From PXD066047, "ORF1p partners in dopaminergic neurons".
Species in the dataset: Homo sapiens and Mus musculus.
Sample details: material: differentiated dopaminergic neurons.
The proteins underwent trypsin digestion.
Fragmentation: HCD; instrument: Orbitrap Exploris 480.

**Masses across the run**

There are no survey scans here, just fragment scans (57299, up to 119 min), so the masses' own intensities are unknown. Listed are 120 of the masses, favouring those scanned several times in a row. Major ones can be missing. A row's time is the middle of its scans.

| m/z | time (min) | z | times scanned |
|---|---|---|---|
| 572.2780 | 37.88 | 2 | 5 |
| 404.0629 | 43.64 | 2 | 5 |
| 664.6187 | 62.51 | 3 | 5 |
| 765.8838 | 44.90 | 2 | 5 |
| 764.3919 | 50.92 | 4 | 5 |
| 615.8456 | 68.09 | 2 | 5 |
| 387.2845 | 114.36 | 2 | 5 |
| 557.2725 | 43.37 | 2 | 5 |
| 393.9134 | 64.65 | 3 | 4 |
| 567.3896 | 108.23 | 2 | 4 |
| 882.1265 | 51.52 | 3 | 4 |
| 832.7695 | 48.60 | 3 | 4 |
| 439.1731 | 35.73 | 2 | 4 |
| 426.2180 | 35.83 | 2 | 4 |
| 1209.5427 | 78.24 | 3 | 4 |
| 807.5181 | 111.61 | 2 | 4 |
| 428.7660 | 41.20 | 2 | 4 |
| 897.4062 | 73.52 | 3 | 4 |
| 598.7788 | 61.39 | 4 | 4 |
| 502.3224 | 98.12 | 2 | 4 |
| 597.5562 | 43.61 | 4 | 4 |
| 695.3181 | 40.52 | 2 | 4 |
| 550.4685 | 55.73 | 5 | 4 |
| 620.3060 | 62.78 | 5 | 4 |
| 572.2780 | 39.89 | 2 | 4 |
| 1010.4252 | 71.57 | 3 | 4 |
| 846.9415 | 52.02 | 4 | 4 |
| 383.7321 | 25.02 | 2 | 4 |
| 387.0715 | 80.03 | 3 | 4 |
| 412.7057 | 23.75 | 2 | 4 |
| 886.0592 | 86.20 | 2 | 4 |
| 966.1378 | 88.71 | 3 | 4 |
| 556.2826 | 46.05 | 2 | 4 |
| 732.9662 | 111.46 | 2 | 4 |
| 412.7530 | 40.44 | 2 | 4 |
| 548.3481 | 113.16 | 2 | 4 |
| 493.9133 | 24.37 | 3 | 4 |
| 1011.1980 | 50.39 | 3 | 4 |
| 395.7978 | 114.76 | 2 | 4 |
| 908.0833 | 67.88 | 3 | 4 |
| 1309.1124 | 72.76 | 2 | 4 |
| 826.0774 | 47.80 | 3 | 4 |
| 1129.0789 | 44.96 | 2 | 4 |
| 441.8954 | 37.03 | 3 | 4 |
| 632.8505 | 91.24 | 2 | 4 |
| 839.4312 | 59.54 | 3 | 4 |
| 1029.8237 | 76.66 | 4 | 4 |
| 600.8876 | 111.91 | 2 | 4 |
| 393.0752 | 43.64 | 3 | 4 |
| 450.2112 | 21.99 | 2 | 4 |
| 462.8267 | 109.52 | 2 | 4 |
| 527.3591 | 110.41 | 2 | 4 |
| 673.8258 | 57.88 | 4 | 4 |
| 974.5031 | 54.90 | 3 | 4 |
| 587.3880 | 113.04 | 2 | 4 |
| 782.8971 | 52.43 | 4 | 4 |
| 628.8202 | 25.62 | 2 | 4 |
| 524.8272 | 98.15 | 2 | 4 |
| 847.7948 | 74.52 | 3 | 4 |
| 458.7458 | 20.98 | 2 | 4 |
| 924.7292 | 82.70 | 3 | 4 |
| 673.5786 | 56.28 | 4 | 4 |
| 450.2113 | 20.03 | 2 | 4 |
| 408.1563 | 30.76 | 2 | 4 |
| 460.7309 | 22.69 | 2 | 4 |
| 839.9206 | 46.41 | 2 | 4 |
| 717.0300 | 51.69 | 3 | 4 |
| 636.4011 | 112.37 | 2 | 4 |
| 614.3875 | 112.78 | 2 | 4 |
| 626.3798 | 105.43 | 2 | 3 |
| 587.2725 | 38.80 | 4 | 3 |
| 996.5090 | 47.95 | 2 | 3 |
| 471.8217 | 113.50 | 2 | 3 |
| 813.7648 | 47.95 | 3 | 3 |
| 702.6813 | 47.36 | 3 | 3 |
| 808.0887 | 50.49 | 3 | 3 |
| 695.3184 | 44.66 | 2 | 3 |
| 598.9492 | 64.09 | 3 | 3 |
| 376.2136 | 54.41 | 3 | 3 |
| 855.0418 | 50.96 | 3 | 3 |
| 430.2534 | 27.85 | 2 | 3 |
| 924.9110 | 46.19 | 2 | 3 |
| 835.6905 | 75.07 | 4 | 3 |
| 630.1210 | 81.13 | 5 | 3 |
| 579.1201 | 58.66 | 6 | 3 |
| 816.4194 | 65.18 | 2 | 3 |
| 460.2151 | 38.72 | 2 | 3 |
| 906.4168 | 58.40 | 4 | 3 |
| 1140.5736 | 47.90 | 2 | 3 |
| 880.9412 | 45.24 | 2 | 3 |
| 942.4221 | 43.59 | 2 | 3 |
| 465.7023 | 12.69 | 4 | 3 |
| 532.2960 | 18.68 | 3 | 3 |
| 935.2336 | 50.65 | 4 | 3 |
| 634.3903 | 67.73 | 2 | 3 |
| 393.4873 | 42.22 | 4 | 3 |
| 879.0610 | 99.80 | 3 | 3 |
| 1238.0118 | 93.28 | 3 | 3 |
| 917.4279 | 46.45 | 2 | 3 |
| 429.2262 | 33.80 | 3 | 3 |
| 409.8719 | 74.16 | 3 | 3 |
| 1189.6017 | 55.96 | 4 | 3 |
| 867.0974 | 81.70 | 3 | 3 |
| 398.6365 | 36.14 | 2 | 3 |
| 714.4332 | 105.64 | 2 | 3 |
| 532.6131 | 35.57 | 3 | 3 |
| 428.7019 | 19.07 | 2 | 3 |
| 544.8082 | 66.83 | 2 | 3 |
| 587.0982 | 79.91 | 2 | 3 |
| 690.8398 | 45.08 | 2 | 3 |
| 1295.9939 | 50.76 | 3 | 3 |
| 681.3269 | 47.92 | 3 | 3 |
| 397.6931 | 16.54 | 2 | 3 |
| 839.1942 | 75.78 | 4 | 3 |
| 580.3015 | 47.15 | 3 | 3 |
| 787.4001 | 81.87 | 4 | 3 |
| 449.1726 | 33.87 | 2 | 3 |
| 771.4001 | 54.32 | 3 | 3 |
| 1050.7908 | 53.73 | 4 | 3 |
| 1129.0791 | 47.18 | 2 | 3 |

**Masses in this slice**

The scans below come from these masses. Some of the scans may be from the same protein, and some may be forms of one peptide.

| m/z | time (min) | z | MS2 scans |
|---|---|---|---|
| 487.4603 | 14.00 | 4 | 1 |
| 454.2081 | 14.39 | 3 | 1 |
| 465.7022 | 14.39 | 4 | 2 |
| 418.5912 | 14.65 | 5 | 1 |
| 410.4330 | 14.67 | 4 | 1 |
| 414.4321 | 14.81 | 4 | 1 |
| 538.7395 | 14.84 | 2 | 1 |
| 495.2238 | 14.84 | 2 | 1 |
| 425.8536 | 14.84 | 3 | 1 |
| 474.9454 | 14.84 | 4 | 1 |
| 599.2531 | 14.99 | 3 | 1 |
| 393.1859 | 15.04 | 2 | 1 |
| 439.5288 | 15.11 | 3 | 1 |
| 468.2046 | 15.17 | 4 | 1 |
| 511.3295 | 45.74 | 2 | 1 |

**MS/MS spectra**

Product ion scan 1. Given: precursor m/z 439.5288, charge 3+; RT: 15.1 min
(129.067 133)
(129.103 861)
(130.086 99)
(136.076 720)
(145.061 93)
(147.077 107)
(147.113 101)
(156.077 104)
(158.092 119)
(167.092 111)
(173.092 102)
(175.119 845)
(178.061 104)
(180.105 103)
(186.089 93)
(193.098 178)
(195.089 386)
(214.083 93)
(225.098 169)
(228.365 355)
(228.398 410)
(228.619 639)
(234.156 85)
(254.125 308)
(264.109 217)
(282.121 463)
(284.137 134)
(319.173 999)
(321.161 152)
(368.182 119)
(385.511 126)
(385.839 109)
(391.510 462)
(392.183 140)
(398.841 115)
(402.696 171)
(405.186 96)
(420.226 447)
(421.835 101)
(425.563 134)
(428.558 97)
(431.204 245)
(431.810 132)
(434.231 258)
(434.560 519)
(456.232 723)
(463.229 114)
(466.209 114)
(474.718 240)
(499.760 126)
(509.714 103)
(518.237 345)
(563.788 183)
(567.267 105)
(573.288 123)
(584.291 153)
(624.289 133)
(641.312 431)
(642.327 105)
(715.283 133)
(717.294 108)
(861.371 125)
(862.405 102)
Proposed peptides:
  SGHSSGYGQHGSR [99%]
Protein: Hornerin (HRNR, Q86YZ3), a common contaminant
Labelled peaks: imm. Y = 136.08, b2 = 145.06, y1-NH3 = 158.09, GH-CO internal = 167.09, y1 = 175.12, GQ internal = 186.09, GH internal = 195.09, HS internal = 225.10, y4++ = 228.62, a3 = 254.13, b3-H2O = 264.11, b3 = 282.12, y5-NH3++ = 284.14, y3 = 319.17, y6++ = 321.16, y11+++ = 391.51, y7++ = 402.70, y8++ = 431.20, y4 = 456.23, y9-NH3++ = 466.21, y9++ = 474.72, y10++ = 518.24, y5-NH3 = 567.27, y5 = 584.29, y6-NH3 = 624.29, y6 = 641.31, b8-H2O = 715.28

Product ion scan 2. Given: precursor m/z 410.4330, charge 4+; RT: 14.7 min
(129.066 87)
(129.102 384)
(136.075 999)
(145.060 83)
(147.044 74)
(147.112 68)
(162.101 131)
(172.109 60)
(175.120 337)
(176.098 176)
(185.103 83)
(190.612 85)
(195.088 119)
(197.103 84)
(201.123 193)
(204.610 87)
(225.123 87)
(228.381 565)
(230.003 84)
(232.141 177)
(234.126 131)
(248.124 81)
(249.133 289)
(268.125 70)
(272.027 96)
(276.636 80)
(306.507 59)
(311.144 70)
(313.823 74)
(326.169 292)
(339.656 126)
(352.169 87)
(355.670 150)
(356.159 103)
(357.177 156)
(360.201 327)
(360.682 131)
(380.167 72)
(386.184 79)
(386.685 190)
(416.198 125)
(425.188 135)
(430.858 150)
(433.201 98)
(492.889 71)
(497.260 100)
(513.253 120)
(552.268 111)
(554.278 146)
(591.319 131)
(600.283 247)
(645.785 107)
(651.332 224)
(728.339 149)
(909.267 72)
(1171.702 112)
Proposed peptides:
  YGQHGSGSHQSSGHGR [99%]
Protein: Hornerin (HRNR, Q86YZ3), a common contaminant
Labelled peaks: imm. Y = 136.08, y1 = 175.12, y3++ = 185.10, y2 = 232.14, y5-H2O++ = 248.12, y3-NH3 = 352.17, y7-H2O++ = 355.67, y7-NH3++ = 356.16, GQHG internal = 380.17, y13+++ = 430.86, y8++ = 433.20, y5 = 513.25, y6 = 600.28, y13++ = 645.79, y7 = 728.34

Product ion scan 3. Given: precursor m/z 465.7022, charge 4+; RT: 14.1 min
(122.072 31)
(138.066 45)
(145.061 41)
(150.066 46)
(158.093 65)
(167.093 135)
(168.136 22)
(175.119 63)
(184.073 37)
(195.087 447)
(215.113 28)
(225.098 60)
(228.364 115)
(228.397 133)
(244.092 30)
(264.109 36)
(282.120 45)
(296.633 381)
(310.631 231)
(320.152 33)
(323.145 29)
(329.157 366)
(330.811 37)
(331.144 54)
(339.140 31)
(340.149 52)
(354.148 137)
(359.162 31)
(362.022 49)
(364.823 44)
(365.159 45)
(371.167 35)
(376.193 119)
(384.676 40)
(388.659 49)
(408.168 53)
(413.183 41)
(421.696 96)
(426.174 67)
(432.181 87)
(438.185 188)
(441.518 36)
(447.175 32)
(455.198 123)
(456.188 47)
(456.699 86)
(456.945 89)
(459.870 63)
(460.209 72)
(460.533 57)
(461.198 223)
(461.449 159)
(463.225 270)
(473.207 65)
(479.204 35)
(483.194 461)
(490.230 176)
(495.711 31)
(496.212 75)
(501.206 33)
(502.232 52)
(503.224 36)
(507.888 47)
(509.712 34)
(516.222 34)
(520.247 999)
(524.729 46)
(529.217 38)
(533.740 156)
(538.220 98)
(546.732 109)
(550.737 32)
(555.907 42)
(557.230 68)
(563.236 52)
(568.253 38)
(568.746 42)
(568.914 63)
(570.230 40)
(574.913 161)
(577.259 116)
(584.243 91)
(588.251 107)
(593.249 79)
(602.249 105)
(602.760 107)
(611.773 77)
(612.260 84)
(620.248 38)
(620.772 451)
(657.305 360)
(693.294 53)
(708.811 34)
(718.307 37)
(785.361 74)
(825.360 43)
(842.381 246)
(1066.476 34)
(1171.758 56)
Proposed peptides:
  HGSGSGHSSSHGQHGSGSGR [99%]
Protein: Hornerin (HRNR, Q86YZ3), a common contaminant
Labelled peaks: GS internal = 145.06, y1-NH3 = 158.09, a2 = 167.09, y1 = 175.12, b2 = 195.09, y2-NH3 = 215.11, HS internal = 225.10, b3-H2O = 264.11, b3 = 282.12, b7++ = 310.63, y7-H2O++ = 320.15, HGQ internal = 323.15, y7++ = 329.16, b4 = 339.14, b8++ = 354.15, y4-NH3 = 359.16, y4 = 376.19, y8-NH3++ = 384.68, b9-H2O++ = 388.66, y9-NH3++ = 413.18, y9++ = 421.70, b5 = 426.17, a6 = 455.20, y14+++ = 459.87, y14+++ isotope = 460.21, precursor-H2O++++ = 461.20, precursor-NH3++++ = 461.45, y5 = 463.23, b6 = 483.19, y10++ = 490.23, y6-H2O = 502.23, y6-NH3 = 503.22, y16+++ = 507.89, b11++ = 509.71, y6 = 520.25, y11-H2O++ = 524.73, b12-H2O++ = 529.22, y11++ = 533.74, b12++ = 538.22, y18+++ = 555.91, y12-H2O++ = 568.25, y12-NH3++ = 568.75, y19+++ = 574.91, y12++ = 577.26, b13-H2O++ = 593.25, b13++ = 602.25, y13-H2O++ = 611.77, y13-NH3++ = 612.26, b7 = 620.25, y13++ = 620.77, y7 = 657.31, y15-H2O++ = 708.81, y8 = 785.36, y9-NH3 = 825.36, y9 = 842.38, y11 = 1066.48

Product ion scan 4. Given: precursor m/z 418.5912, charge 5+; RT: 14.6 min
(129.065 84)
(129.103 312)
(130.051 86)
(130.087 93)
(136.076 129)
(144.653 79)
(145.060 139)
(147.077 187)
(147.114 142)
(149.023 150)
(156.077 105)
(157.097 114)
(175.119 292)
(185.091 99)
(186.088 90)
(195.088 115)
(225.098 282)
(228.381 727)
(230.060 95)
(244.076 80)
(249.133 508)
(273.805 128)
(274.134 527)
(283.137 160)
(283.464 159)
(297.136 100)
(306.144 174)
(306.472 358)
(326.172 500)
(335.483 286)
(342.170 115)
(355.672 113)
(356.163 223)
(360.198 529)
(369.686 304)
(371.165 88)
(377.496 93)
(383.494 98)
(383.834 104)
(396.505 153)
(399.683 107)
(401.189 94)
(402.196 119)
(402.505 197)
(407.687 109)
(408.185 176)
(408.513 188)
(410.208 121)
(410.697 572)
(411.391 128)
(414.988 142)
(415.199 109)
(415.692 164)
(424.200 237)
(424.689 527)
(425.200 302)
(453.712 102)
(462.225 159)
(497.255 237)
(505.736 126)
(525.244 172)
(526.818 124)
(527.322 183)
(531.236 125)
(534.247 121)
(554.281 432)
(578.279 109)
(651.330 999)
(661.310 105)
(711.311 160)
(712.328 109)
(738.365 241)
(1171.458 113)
Proposed peptides:
  HSSGRGQ(deam)HSSGSGQSPGHGQR [90%]
Protein: Hornerin (HRNR, Q86YZ3), a common contaminant
Labelled peaks: SG internal = 145.06, SP-CO internal = 157.10, y1 = 175.12, SP internal = 185.09, GQ internal = 186.09, GH internal = 195.09, b2 = 225.10, y4++ = 249.13, b8+++ = 283.46, y6++ = 326.17, b7++ = 356.16, y3 = 360.20, y7++ = 369.69, b13+++ = 408.51, precursor-H2O^5 = 414.99, b8-H2O++ = 415.69, b8++ = 424.69, y8-NH3++ = 425.20, y9-NH3++ = 453.71, y9++ = 462.23, y4 = 497.26, y10++ = 505.74, b5 = 525.24, b11-H2O++ = 531.24, y11++ = 534.25, y5 = 554.28, y6 = 651.33, b7 = 711.31, y7 = 738.37

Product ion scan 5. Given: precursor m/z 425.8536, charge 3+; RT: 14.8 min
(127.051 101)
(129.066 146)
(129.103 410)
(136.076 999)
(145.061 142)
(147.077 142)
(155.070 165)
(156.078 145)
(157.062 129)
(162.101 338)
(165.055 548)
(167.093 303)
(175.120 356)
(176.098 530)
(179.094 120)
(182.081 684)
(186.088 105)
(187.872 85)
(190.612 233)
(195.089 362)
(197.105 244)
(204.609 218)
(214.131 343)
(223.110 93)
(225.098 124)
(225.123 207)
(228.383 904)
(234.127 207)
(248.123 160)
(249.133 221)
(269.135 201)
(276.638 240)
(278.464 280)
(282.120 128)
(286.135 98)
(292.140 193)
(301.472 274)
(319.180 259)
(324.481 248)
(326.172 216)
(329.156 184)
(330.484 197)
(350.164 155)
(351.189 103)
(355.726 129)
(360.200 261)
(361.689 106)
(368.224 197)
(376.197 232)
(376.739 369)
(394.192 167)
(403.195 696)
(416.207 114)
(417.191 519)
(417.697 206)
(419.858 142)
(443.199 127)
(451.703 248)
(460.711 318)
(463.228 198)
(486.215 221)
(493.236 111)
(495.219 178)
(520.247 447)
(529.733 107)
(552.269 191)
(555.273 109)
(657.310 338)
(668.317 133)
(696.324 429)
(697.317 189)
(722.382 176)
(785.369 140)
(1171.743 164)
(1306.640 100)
Proposed peptides:
  GRHGSGSGHSSSY [99%]
Protein: Hornerin (HRNR, Q86YZ3), a common contaminant
Labelled peaks: imm. Y = 136.08, b3-H2O++ = 167.09, b3++ = 176.10, y1 = 182.08, b2-NH3 = 197.11, b4++ = 204.61, b2 = 214.13, b5++ = 248.12, b6++ = 276.64, HGS internal = 282.12, b3 = 351.19, b9++ = 417.19, precursor-H2O+++ = 419.86, b10-H2O++ = 451.70, b10++ = 460.71, b11-H2O++ = 495.22, b6 = 552.27, b8 = 696.32

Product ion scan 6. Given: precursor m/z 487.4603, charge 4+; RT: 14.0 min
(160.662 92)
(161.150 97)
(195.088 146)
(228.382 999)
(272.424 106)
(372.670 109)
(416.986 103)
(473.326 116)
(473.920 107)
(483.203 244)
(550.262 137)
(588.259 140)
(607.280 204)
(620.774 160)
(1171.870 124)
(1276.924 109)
Compared with scan 3, the neutral mass is about 87.03 Da heavier. Recurring here: scan 3's b2 and b6. Shifted by that mass, divided by the ion's charge: scan 3's y5 to 550.26 (y6 here), y6 to 607.28 (y7 here), y7++ to 372.67 (y8++ here), y12++ to 620.77 (y13++ here).
Proposed peptides:
  HGSGSGHSSSHGQHGSGSGRS [90%]
Protein: Hornerin (HRNR, Q86YZ3), a common contaminant
Labelled peaks: b2 = 195.09, y8++ = 372.67, b6 = 483.20, y6 = 550.26, y7 = 607.28, y13++ = 620.77

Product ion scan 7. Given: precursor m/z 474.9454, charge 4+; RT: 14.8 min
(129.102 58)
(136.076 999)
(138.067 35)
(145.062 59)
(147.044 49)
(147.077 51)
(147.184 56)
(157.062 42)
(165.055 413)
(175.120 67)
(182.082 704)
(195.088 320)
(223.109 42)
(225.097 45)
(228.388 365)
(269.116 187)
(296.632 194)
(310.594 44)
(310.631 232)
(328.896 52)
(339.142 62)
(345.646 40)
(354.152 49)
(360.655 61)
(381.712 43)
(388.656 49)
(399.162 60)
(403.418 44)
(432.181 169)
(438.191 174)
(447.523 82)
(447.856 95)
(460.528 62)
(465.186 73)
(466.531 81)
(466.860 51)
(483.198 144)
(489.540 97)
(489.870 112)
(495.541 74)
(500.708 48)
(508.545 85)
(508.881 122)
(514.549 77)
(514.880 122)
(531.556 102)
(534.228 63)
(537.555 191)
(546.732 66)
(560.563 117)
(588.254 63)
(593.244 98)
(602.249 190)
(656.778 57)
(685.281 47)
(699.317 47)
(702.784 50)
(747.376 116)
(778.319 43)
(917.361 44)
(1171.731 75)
Proposed peptides:
  HGSGSGHSSSHGQHGSGSSY [99%]
Protein: Hornerin (HRNR, Q86YZ3), a common contaminant
Labelled peaks: imm. Y = 136.08, GS internal = 145.06, y1 = 182.08, b2 = 195.09, HS internal = 225.10, y2 = 269.12, b7++ = 310.63, b4 = 339.14, b8++ = 354.15, b9-H2O++ = 388.66, HSSS internal = 399.16, b10-H2O++ = 432.18, b14+++ = 447.52, b14+++ isotope = 447.86, b6-H2O = 465.19, b15+++ = 466.53, b6 = 483.20, b16+++ = 495.54, b11-H2O++ = 500.71, b17+++ = 514.55, b17+++ isotope = 514.88, b13-H2O++ = 593.24, b13++ = 602.25

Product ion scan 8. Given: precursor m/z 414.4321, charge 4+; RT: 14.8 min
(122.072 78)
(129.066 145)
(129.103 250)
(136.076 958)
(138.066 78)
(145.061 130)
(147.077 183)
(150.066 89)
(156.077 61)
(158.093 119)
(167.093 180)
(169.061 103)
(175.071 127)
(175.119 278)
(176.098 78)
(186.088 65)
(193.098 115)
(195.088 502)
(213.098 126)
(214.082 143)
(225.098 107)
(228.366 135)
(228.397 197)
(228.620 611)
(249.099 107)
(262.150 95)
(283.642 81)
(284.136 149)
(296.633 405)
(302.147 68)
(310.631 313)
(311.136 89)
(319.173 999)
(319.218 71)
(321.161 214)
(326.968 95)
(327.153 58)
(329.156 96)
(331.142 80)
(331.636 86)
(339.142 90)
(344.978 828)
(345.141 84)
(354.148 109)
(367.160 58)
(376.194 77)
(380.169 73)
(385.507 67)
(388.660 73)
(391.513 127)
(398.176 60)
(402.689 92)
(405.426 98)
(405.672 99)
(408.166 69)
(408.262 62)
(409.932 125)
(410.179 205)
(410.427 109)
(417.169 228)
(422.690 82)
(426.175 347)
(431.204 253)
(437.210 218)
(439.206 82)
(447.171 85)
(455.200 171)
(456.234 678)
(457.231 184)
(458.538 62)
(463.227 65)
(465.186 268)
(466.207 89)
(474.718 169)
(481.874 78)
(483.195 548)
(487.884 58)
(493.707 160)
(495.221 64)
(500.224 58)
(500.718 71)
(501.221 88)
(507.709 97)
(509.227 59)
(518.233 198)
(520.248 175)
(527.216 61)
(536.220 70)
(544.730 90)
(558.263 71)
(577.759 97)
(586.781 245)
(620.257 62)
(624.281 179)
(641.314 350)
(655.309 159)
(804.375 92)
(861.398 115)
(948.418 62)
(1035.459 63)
Against scan 1, this peptide measures about 338.13 Da heavier. The peaks in common include that scan's y4++, y6, y6++, y7++, y8++, y9++, y10++ and y11+++. Moved by the same mass: scan 1's b2 to 483.20 (b6 here), b3 to 620.26 (b7 here).
Proposed peptides:
  HGSGSGHSSGYGQHGSR [99%]
Protein: Hornerin (HRNR, Q86YZ3), a common contaminant
Labelled peaks: imm. Y = 136.08, GS internal = 145.06, SS-CO internal = 147.08, y1-NH3 = 158.09, a2 = 167.09, SS internal = 175.07, y1 = 175.12, GQ internal = 186.09, b2 = 195.09, HS internal = 225.10, y4++ = 228.62, y2 = 262.15, y5-H2O++ = 283.64, y5-NH3++ = 284.14, y3-NH3 = 302.15, b7++ = 310.63, y3 = 319.17, y6++ = 321.16, b4 = 339.14, b8-H2O++ = 345.14, b8++ = 354.15, y16++++ = 380.17, b9-H2O++ = 388.66, y11+++ = 391.51, a5 = 398.18, y7++ = 402.69, b5-H2O = 408.17, precursor-H2O++++ = 409.93, precursor-NH3++++ = 410.18, precursor-NH3++++ isotope = 410.43, b10-H2O++ = 417.17, y8-NH3++ = 422.69, b5 = 426.18, y8++ = 431.20, y4-NH3 = 439.21, a6 = 455.20, y4 = 456.23, y14+++ = 458.54, b15+++ = 465.19, y9-NH3++ = 466.21, y9++ = 474.72, b6 = 483.20, b11++ = 507.71, y10-H2O++ = 509.23, y10++ = 518.23, b12-H2O++ = 527.22, b12++ = 536.22, y11-H2O++ = 577.76, b7 = 620.26, y6-NH3 = 624.28, y6 = 641.31, y7 = 804.38, y8 = 861.40, y9 = 948.42, y10 = 1035.46

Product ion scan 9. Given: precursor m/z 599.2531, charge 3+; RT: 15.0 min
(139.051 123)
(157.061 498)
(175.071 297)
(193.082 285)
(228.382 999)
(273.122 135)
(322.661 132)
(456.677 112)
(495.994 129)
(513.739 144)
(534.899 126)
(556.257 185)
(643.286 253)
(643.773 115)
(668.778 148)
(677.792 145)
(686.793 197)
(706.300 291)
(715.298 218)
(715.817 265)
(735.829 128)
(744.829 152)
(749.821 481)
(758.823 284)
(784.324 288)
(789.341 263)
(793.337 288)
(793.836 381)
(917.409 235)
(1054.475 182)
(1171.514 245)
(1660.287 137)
Proposed peptides:
  SGQSSRGEQHGSSSGSSSS [99%]
Protein: Hornerin (HRNR, Q86YZ3), a common contaminant
Labelled peaks: y2-H2O = 175.07, y2 = 193.08, b3 = 273.12, b11++ = 556.26, b13++ = 643.29, b14-H2O++ = 677.79, b14++ = 686.79, b15-H2O++ = 706.30, b15++ = 715.30, b16-H2O++ = 749.82, b16++ = 758.82, b8 = 789.34, b17-H2O++ = 793.34, b17-NH3++ = 793.84, b9 = 917.41, b10 = 1054.48

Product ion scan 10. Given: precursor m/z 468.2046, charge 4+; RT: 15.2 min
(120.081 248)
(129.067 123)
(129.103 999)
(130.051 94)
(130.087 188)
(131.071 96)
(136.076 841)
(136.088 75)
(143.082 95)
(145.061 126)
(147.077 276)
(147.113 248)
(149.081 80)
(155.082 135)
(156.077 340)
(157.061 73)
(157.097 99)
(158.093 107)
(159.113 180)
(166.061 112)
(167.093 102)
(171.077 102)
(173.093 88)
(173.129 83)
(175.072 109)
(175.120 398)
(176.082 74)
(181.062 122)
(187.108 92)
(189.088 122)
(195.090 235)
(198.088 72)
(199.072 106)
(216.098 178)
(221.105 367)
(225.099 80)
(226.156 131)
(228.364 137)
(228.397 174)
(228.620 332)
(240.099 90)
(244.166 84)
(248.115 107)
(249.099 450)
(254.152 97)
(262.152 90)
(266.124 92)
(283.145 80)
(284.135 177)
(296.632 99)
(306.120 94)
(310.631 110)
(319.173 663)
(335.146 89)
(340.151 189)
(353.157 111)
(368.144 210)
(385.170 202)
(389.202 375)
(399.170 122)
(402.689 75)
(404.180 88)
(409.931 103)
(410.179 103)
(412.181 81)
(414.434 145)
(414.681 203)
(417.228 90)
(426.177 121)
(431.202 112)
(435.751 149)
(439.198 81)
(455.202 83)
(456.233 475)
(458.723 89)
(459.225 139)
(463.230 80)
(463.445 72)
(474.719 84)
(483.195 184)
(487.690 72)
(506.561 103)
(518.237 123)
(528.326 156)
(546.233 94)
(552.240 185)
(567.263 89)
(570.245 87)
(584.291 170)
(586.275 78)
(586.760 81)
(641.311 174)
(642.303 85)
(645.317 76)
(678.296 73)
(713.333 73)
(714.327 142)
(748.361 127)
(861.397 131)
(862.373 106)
Compared with scan 8, this peptide measures about 215.09 Da heavier. The peaks in common include scan 8's y4, y4++, y6, y7++, y8, y8++, y9++ and y10++. Moved by the same mass: scan 8's b2 to 410.18 (b4 here).
Proposed peptides:
  SQHGSGSGHSSGYGQHGSR [99%]
Protein: Hornerin (HRNR, Q86YZ3), a common contaminant
Labelled peaks: imm. Y = 136.08, y1-NH3 = 158.09, y1 = 175.12, b2-H2O = 198.09, b2-NH3 = 199.07, b2 = 216.10, y4++ = 228.62, y2 = 262.15, y5-NH3++ = 284.14, y3 = 319.17, b3-H2O = 335.15, b3 = 353.16, y7++ = 402.69, b4 = 410.18, y17++++ = 414.43, y8++ = 431.20, y4 = 456.23, y9++ = 474.72, y16+++ = 506.56, y10++ = 518.24, y17+++ = 552.24, y5-NH3 = 567.26, y5 = 584.29, y11++ = 586.76, y6 = 641.31, y14-H2O++ = 678.30, y8 = 861.40

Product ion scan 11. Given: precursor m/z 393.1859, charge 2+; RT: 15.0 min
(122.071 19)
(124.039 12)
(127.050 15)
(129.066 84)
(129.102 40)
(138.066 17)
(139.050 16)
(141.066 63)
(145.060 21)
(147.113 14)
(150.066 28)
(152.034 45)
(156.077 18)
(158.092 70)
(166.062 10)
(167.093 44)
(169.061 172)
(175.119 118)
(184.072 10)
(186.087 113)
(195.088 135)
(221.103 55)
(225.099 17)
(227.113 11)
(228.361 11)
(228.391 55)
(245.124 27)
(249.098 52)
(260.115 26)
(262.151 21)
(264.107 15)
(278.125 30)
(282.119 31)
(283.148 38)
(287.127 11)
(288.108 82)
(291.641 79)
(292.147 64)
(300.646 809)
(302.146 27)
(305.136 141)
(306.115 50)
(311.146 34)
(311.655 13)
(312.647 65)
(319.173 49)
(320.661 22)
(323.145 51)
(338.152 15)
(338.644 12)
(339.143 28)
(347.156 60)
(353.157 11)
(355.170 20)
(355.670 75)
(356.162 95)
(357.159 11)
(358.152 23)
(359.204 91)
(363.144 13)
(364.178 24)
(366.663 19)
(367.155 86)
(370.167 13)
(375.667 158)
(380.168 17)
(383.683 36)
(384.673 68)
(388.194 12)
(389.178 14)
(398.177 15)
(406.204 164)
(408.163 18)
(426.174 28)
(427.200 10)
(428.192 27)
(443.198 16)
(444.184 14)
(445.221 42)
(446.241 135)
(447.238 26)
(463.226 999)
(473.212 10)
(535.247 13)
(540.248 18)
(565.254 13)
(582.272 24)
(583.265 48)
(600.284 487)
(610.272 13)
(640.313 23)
Proposed peptides:
  GQHGSGSR [99%]
Protein: Hornerin (HRNR, Q86YZ3), a common contaminant
Labelled peaks: GS-H2O internal = 127.05, GS internal = 145.06, a2 = 158.09, HG-CO internal = 167.09, b2-NH3 = 169.06, y1 = 175.12, b2 = 186.09, HG internal = 195.09, b5-H2O++ = 225.10, y2-NH3 = 245.12, y2 = 262.15, HGS-H2O internal = 264.11, HGS internal = 282.12, y6-H2O++ = 291.64, y6++ = 300.65, y3-NH3 = 302.15, b3-H2O = 305.14, y3 = 319.17, b3 = 323.15, HGSG internal = 339.14, y7-H2O++ = 355.67, y7-NH3++ = 356.16, b4-NH3 = 363.14, b4 = 380.17, precursor-NH3++ = 384.67, y4-H2O = 388.19, y4-NH3 = 389.18, y4 = 406.20, y5 = 463.23, y6-H2O = 582.27, y6 = 600.28

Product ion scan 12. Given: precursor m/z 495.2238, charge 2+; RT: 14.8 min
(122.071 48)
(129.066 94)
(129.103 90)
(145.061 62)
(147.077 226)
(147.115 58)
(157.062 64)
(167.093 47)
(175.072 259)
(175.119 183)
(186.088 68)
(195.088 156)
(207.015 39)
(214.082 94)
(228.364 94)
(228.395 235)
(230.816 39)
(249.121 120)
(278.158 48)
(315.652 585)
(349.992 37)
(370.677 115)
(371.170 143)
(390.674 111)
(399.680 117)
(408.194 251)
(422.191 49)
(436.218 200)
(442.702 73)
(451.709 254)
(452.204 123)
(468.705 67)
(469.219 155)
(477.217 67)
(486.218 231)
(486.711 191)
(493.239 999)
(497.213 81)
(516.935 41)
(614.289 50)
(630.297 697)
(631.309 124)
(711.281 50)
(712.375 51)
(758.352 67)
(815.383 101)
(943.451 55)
Proposed peptides:
  SSGQHGSSSR [99%]
Protein: Hornerin (HRNR, Q86YZ3), a common contaminant
Labelled peaks: SG internal = 145.06, a2 = 147.08, b2-H2O = 157.06, HG-CO internal = 167.09, b2 = 175.07, y1 = 175.12, GQ internal = 186.09, HG internal = 195.09, b3-H2O = 214.08, y6++ = 315.65, y7-H2O++ = 370.68, y7-NH3++ = 371.17, y8-NH3++ = 399.68, y8++ = 408.19, y4 = 436.22, y9-H2O++ = 442.70, y9++ = 451.71, a5 = 469.22, precursor-H2O++ = 486.22, precursor-NH3++ = 486.71, y5 = 493.24, b5 = 497.21, y6 = 630.30, y7 = 758.35, y8 = 815.38

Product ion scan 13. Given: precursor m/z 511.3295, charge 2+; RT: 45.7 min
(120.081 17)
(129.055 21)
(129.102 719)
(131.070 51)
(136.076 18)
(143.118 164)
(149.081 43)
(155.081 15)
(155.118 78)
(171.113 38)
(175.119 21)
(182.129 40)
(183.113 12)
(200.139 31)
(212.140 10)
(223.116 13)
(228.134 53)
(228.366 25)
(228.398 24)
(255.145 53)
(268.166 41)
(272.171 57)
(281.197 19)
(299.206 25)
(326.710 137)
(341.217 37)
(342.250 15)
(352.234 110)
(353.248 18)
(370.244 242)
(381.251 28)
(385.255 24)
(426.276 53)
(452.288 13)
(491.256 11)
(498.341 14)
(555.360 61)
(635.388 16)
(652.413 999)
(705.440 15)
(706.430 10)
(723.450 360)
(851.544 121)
Proposed peptides:
  GLKAPGIIPR [99%]
Protein: ATP synthase F(1) complex subunit alpha, mitochondrial (ATP5F1A, P25705)
Labelled peaks: a2 = 143.12, PG internal = 155.08, b2 = 171.11, y1 = 175.12, KA internal = 200.14, y2-NH3 = 255.15, PGI internal = 268.17, y2 = 272.17, b3-H2O = 281.20, b3 = 299.21, y6++ = 326.71, a4 = 342.25, b4-H2O = 352.23, b4 = 370.24, PGII internal = 381.25, y3 = 385.26, y8++ = 426.28, y4 = 498.34, y5 = 555.36, y6-NH3 = 635.39, y6 = 652.41, y7-NH3 = 706.43, y7 = 723.45, y8 = 851.54

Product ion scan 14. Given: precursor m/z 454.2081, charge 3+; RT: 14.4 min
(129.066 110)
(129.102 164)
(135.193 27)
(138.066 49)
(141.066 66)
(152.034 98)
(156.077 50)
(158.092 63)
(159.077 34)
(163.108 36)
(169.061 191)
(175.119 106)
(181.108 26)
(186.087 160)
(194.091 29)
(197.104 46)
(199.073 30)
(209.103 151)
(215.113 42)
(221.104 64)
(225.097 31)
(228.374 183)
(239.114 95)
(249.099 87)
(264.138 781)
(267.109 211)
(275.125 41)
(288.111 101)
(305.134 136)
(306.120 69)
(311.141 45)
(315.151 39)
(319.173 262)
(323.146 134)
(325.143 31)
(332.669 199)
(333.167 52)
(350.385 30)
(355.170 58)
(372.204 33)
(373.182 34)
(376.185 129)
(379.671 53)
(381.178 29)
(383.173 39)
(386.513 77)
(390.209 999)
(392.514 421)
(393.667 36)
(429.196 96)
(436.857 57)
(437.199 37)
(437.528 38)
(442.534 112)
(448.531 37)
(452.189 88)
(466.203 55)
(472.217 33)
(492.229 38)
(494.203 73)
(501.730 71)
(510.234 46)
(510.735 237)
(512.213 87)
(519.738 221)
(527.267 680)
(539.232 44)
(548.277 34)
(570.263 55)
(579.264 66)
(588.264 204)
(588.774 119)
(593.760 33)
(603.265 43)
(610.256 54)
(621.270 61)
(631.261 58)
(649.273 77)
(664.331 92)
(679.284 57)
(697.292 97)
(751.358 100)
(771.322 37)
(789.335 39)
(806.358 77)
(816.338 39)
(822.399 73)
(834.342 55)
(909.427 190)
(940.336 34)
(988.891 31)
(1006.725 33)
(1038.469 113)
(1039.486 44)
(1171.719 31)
Proposed peptides:
  GQHESASHHASGR [99%]
Protein: Hornerin (HRNR, Q86YZ3), a common contaminant
Labelled peaks: SA-H2O internal = 141.07, a2 = 158.09, SA internal = 159.08, b2-NH3 = 169.06, y1 = 175.12, HA-CO internal = 181.11, b2 = 186.09, SH-CO internal = 197.10, HA internal = 209.10, y2-NH3 = 215.11, SH internal = 225.10, HE-CO internal = 239.11, HE-H2O internal = 249.10, y5++ = 264.14, HE internal = 267.11, HH internal = 275.13, b3-H2O = 305.13, b3-NH3 = 306.12, y3 = 319.17, b3 = 323.15, y6++ = 332.67, y4-H2O = 372.20, y4-NH3 = 373.18, y7++ = 376.19, y4 = 390.21, y11+++ = 392.51, precursor-NH3+++ = 448.53, b4 = 452.19, y10-H2O++ = 510.74, y10++ = 519.74, y5 = 527.27, y11-H2O++ = 579.26, y11++ = 588.26, b12++ = 593.76, b6 = 610.26, y6 = 664.33, b7-H2O = 679.28, b7 = 697.29, y7 = 751.36, a8 = 806.36, b8-H2O = 816.34, y8 = 822.40, b8 = 834.34, y9 = 909.43, y10 = 1038.47

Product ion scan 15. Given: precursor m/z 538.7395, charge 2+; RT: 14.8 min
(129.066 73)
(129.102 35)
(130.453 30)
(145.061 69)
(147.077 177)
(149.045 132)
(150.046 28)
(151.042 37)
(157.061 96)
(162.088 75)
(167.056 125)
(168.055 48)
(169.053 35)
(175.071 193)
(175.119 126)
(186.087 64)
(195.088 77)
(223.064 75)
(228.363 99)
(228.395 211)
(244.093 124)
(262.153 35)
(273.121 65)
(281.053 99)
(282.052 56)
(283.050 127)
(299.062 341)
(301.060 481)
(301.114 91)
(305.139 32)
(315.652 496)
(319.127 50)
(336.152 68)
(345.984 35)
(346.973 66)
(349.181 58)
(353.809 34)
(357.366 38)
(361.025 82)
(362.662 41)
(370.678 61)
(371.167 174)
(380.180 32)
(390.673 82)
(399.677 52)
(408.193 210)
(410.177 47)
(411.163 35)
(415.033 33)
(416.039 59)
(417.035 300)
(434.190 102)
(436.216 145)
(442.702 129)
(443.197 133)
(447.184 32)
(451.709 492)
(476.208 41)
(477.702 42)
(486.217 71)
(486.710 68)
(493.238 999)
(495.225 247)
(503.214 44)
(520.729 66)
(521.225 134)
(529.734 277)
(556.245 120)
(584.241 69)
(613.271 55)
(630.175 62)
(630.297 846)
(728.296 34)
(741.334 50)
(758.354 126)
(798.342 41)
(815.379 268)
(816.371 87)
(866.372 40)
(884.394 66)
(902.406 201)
Compared with scan 12, the neutral mass is about 87.03 Da heavier. Recurring here: that scan's y4, y5, y6, y6++, y7, y8, y8++ and y9++. Moved by the same mass: scan 12's b5 to 584.24 (b6 here).
Proposed peptides:
  SSSGQHGSSSR [99%]
Protein: Hornerin (HRNR, Q86YZ3), a common contaminant
Labelled peaks: SG internal = 145.06, a2 = 147.08, b2-H2O = 157.06, b2 = 175.07, y1 = 175.12, GQ internal = 186.09, HG internal = 195.09, b3-H2O = 244.09, y2 = 262.15, SGQ internal = 273.12, b4-H2O = 301.11, y6++ = 315.65, b4 = 319.13, y3 = 349.18, y7-H2O++ = 370.68, y7-NH3++ = 371.17, y8-NH3++ = 399.68, y8++ = 408.19, SGQH internal = 410.18, y4 = 436.22, y9-H2O++ = 442.70, y9-NH3++ = 443.20, b5 = 447.18, y9++ = 451.71, y5-NH3 = 476.21, y10-H2O++ = 486.22, y10-NH3++ = 486.71, y5 = 493.24, y10++ = 495.23, precursor-H2O++ = 529.73, a6 = 556.25, b6 = 584.24, y6-NH3 = 613.27, y6 = 630.30, b8 = 728.30, y7-NH3 = 741.33, y7 = 758.35, y8-NH3 = 798.34, y8 = 815.38, y9-H2O = 884.39, y9 = 902.41

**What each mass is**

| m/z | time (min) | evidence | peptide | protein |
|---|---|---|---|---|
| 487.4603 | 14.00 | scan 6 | HGSGSGHSSSHGQHGSGSGRS | HRNR, a contaminant |
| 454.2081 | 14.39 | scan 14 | GQHESASHHASGR | HRNR, a contaminant |
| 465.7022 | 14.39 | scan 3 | HGSGSGHSSSHGQHGSGSGR | HRNR, a contaminant |
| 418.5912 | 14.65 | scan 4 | HSSGRGQ(deam)HSSGSGQSPGHGQR | HRNR, a contaminant |
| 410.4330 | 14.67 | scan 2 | YGQHGSGSHQSSGHGR | HRNR, a contaminant |
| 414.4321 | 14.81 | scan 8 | HGSGSGHSSGYGQHGSR | HRNR, a contaminant |
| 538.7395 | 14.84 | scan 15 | SSSGQHGSSSR | HRNR, a contaminant |
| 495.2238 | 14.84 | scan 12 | SSGQHGSSSR | HRNR, a contaminant |
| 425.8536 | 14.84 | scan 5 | GRHGSGSGHSSSY | HRNR, a contaminant |
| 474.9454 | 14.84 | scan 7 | HGSGSGHSSSHGQHGSGSSY | HRNR, a contaminant |
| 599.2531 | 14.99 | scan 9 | SGQSSRGEQHGSSSGSSSS | HRNR, a contaminant |
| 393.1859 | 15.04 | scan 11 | GQHGSGSR | HRNR, a contaminant |
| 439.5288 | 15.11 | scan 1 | SGHSSGYGQHGSR | HRNR, a contaminant |
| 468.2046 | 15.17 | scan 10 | SQHGSGSGHSSGYGQHGSR | HRNR, a contaminant |
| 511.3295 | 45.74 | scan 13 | GLKAPGIIPR | ATP5F1A |

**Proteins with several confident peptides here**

- Scans 1, 2, 3, 4, 5, 6, 7, 8, 9, 10, 11, 12, 14 and 15: 14 peptides of Hornerin (HRNR, Q86YZ3), a common contaminant. These scans cover residues 245-263, 284-291, 312-331, 385-395, 409-429, 752-767, 868-880, 1363-1375, 1904-1922 and 2188-2208 of its 2850 residues.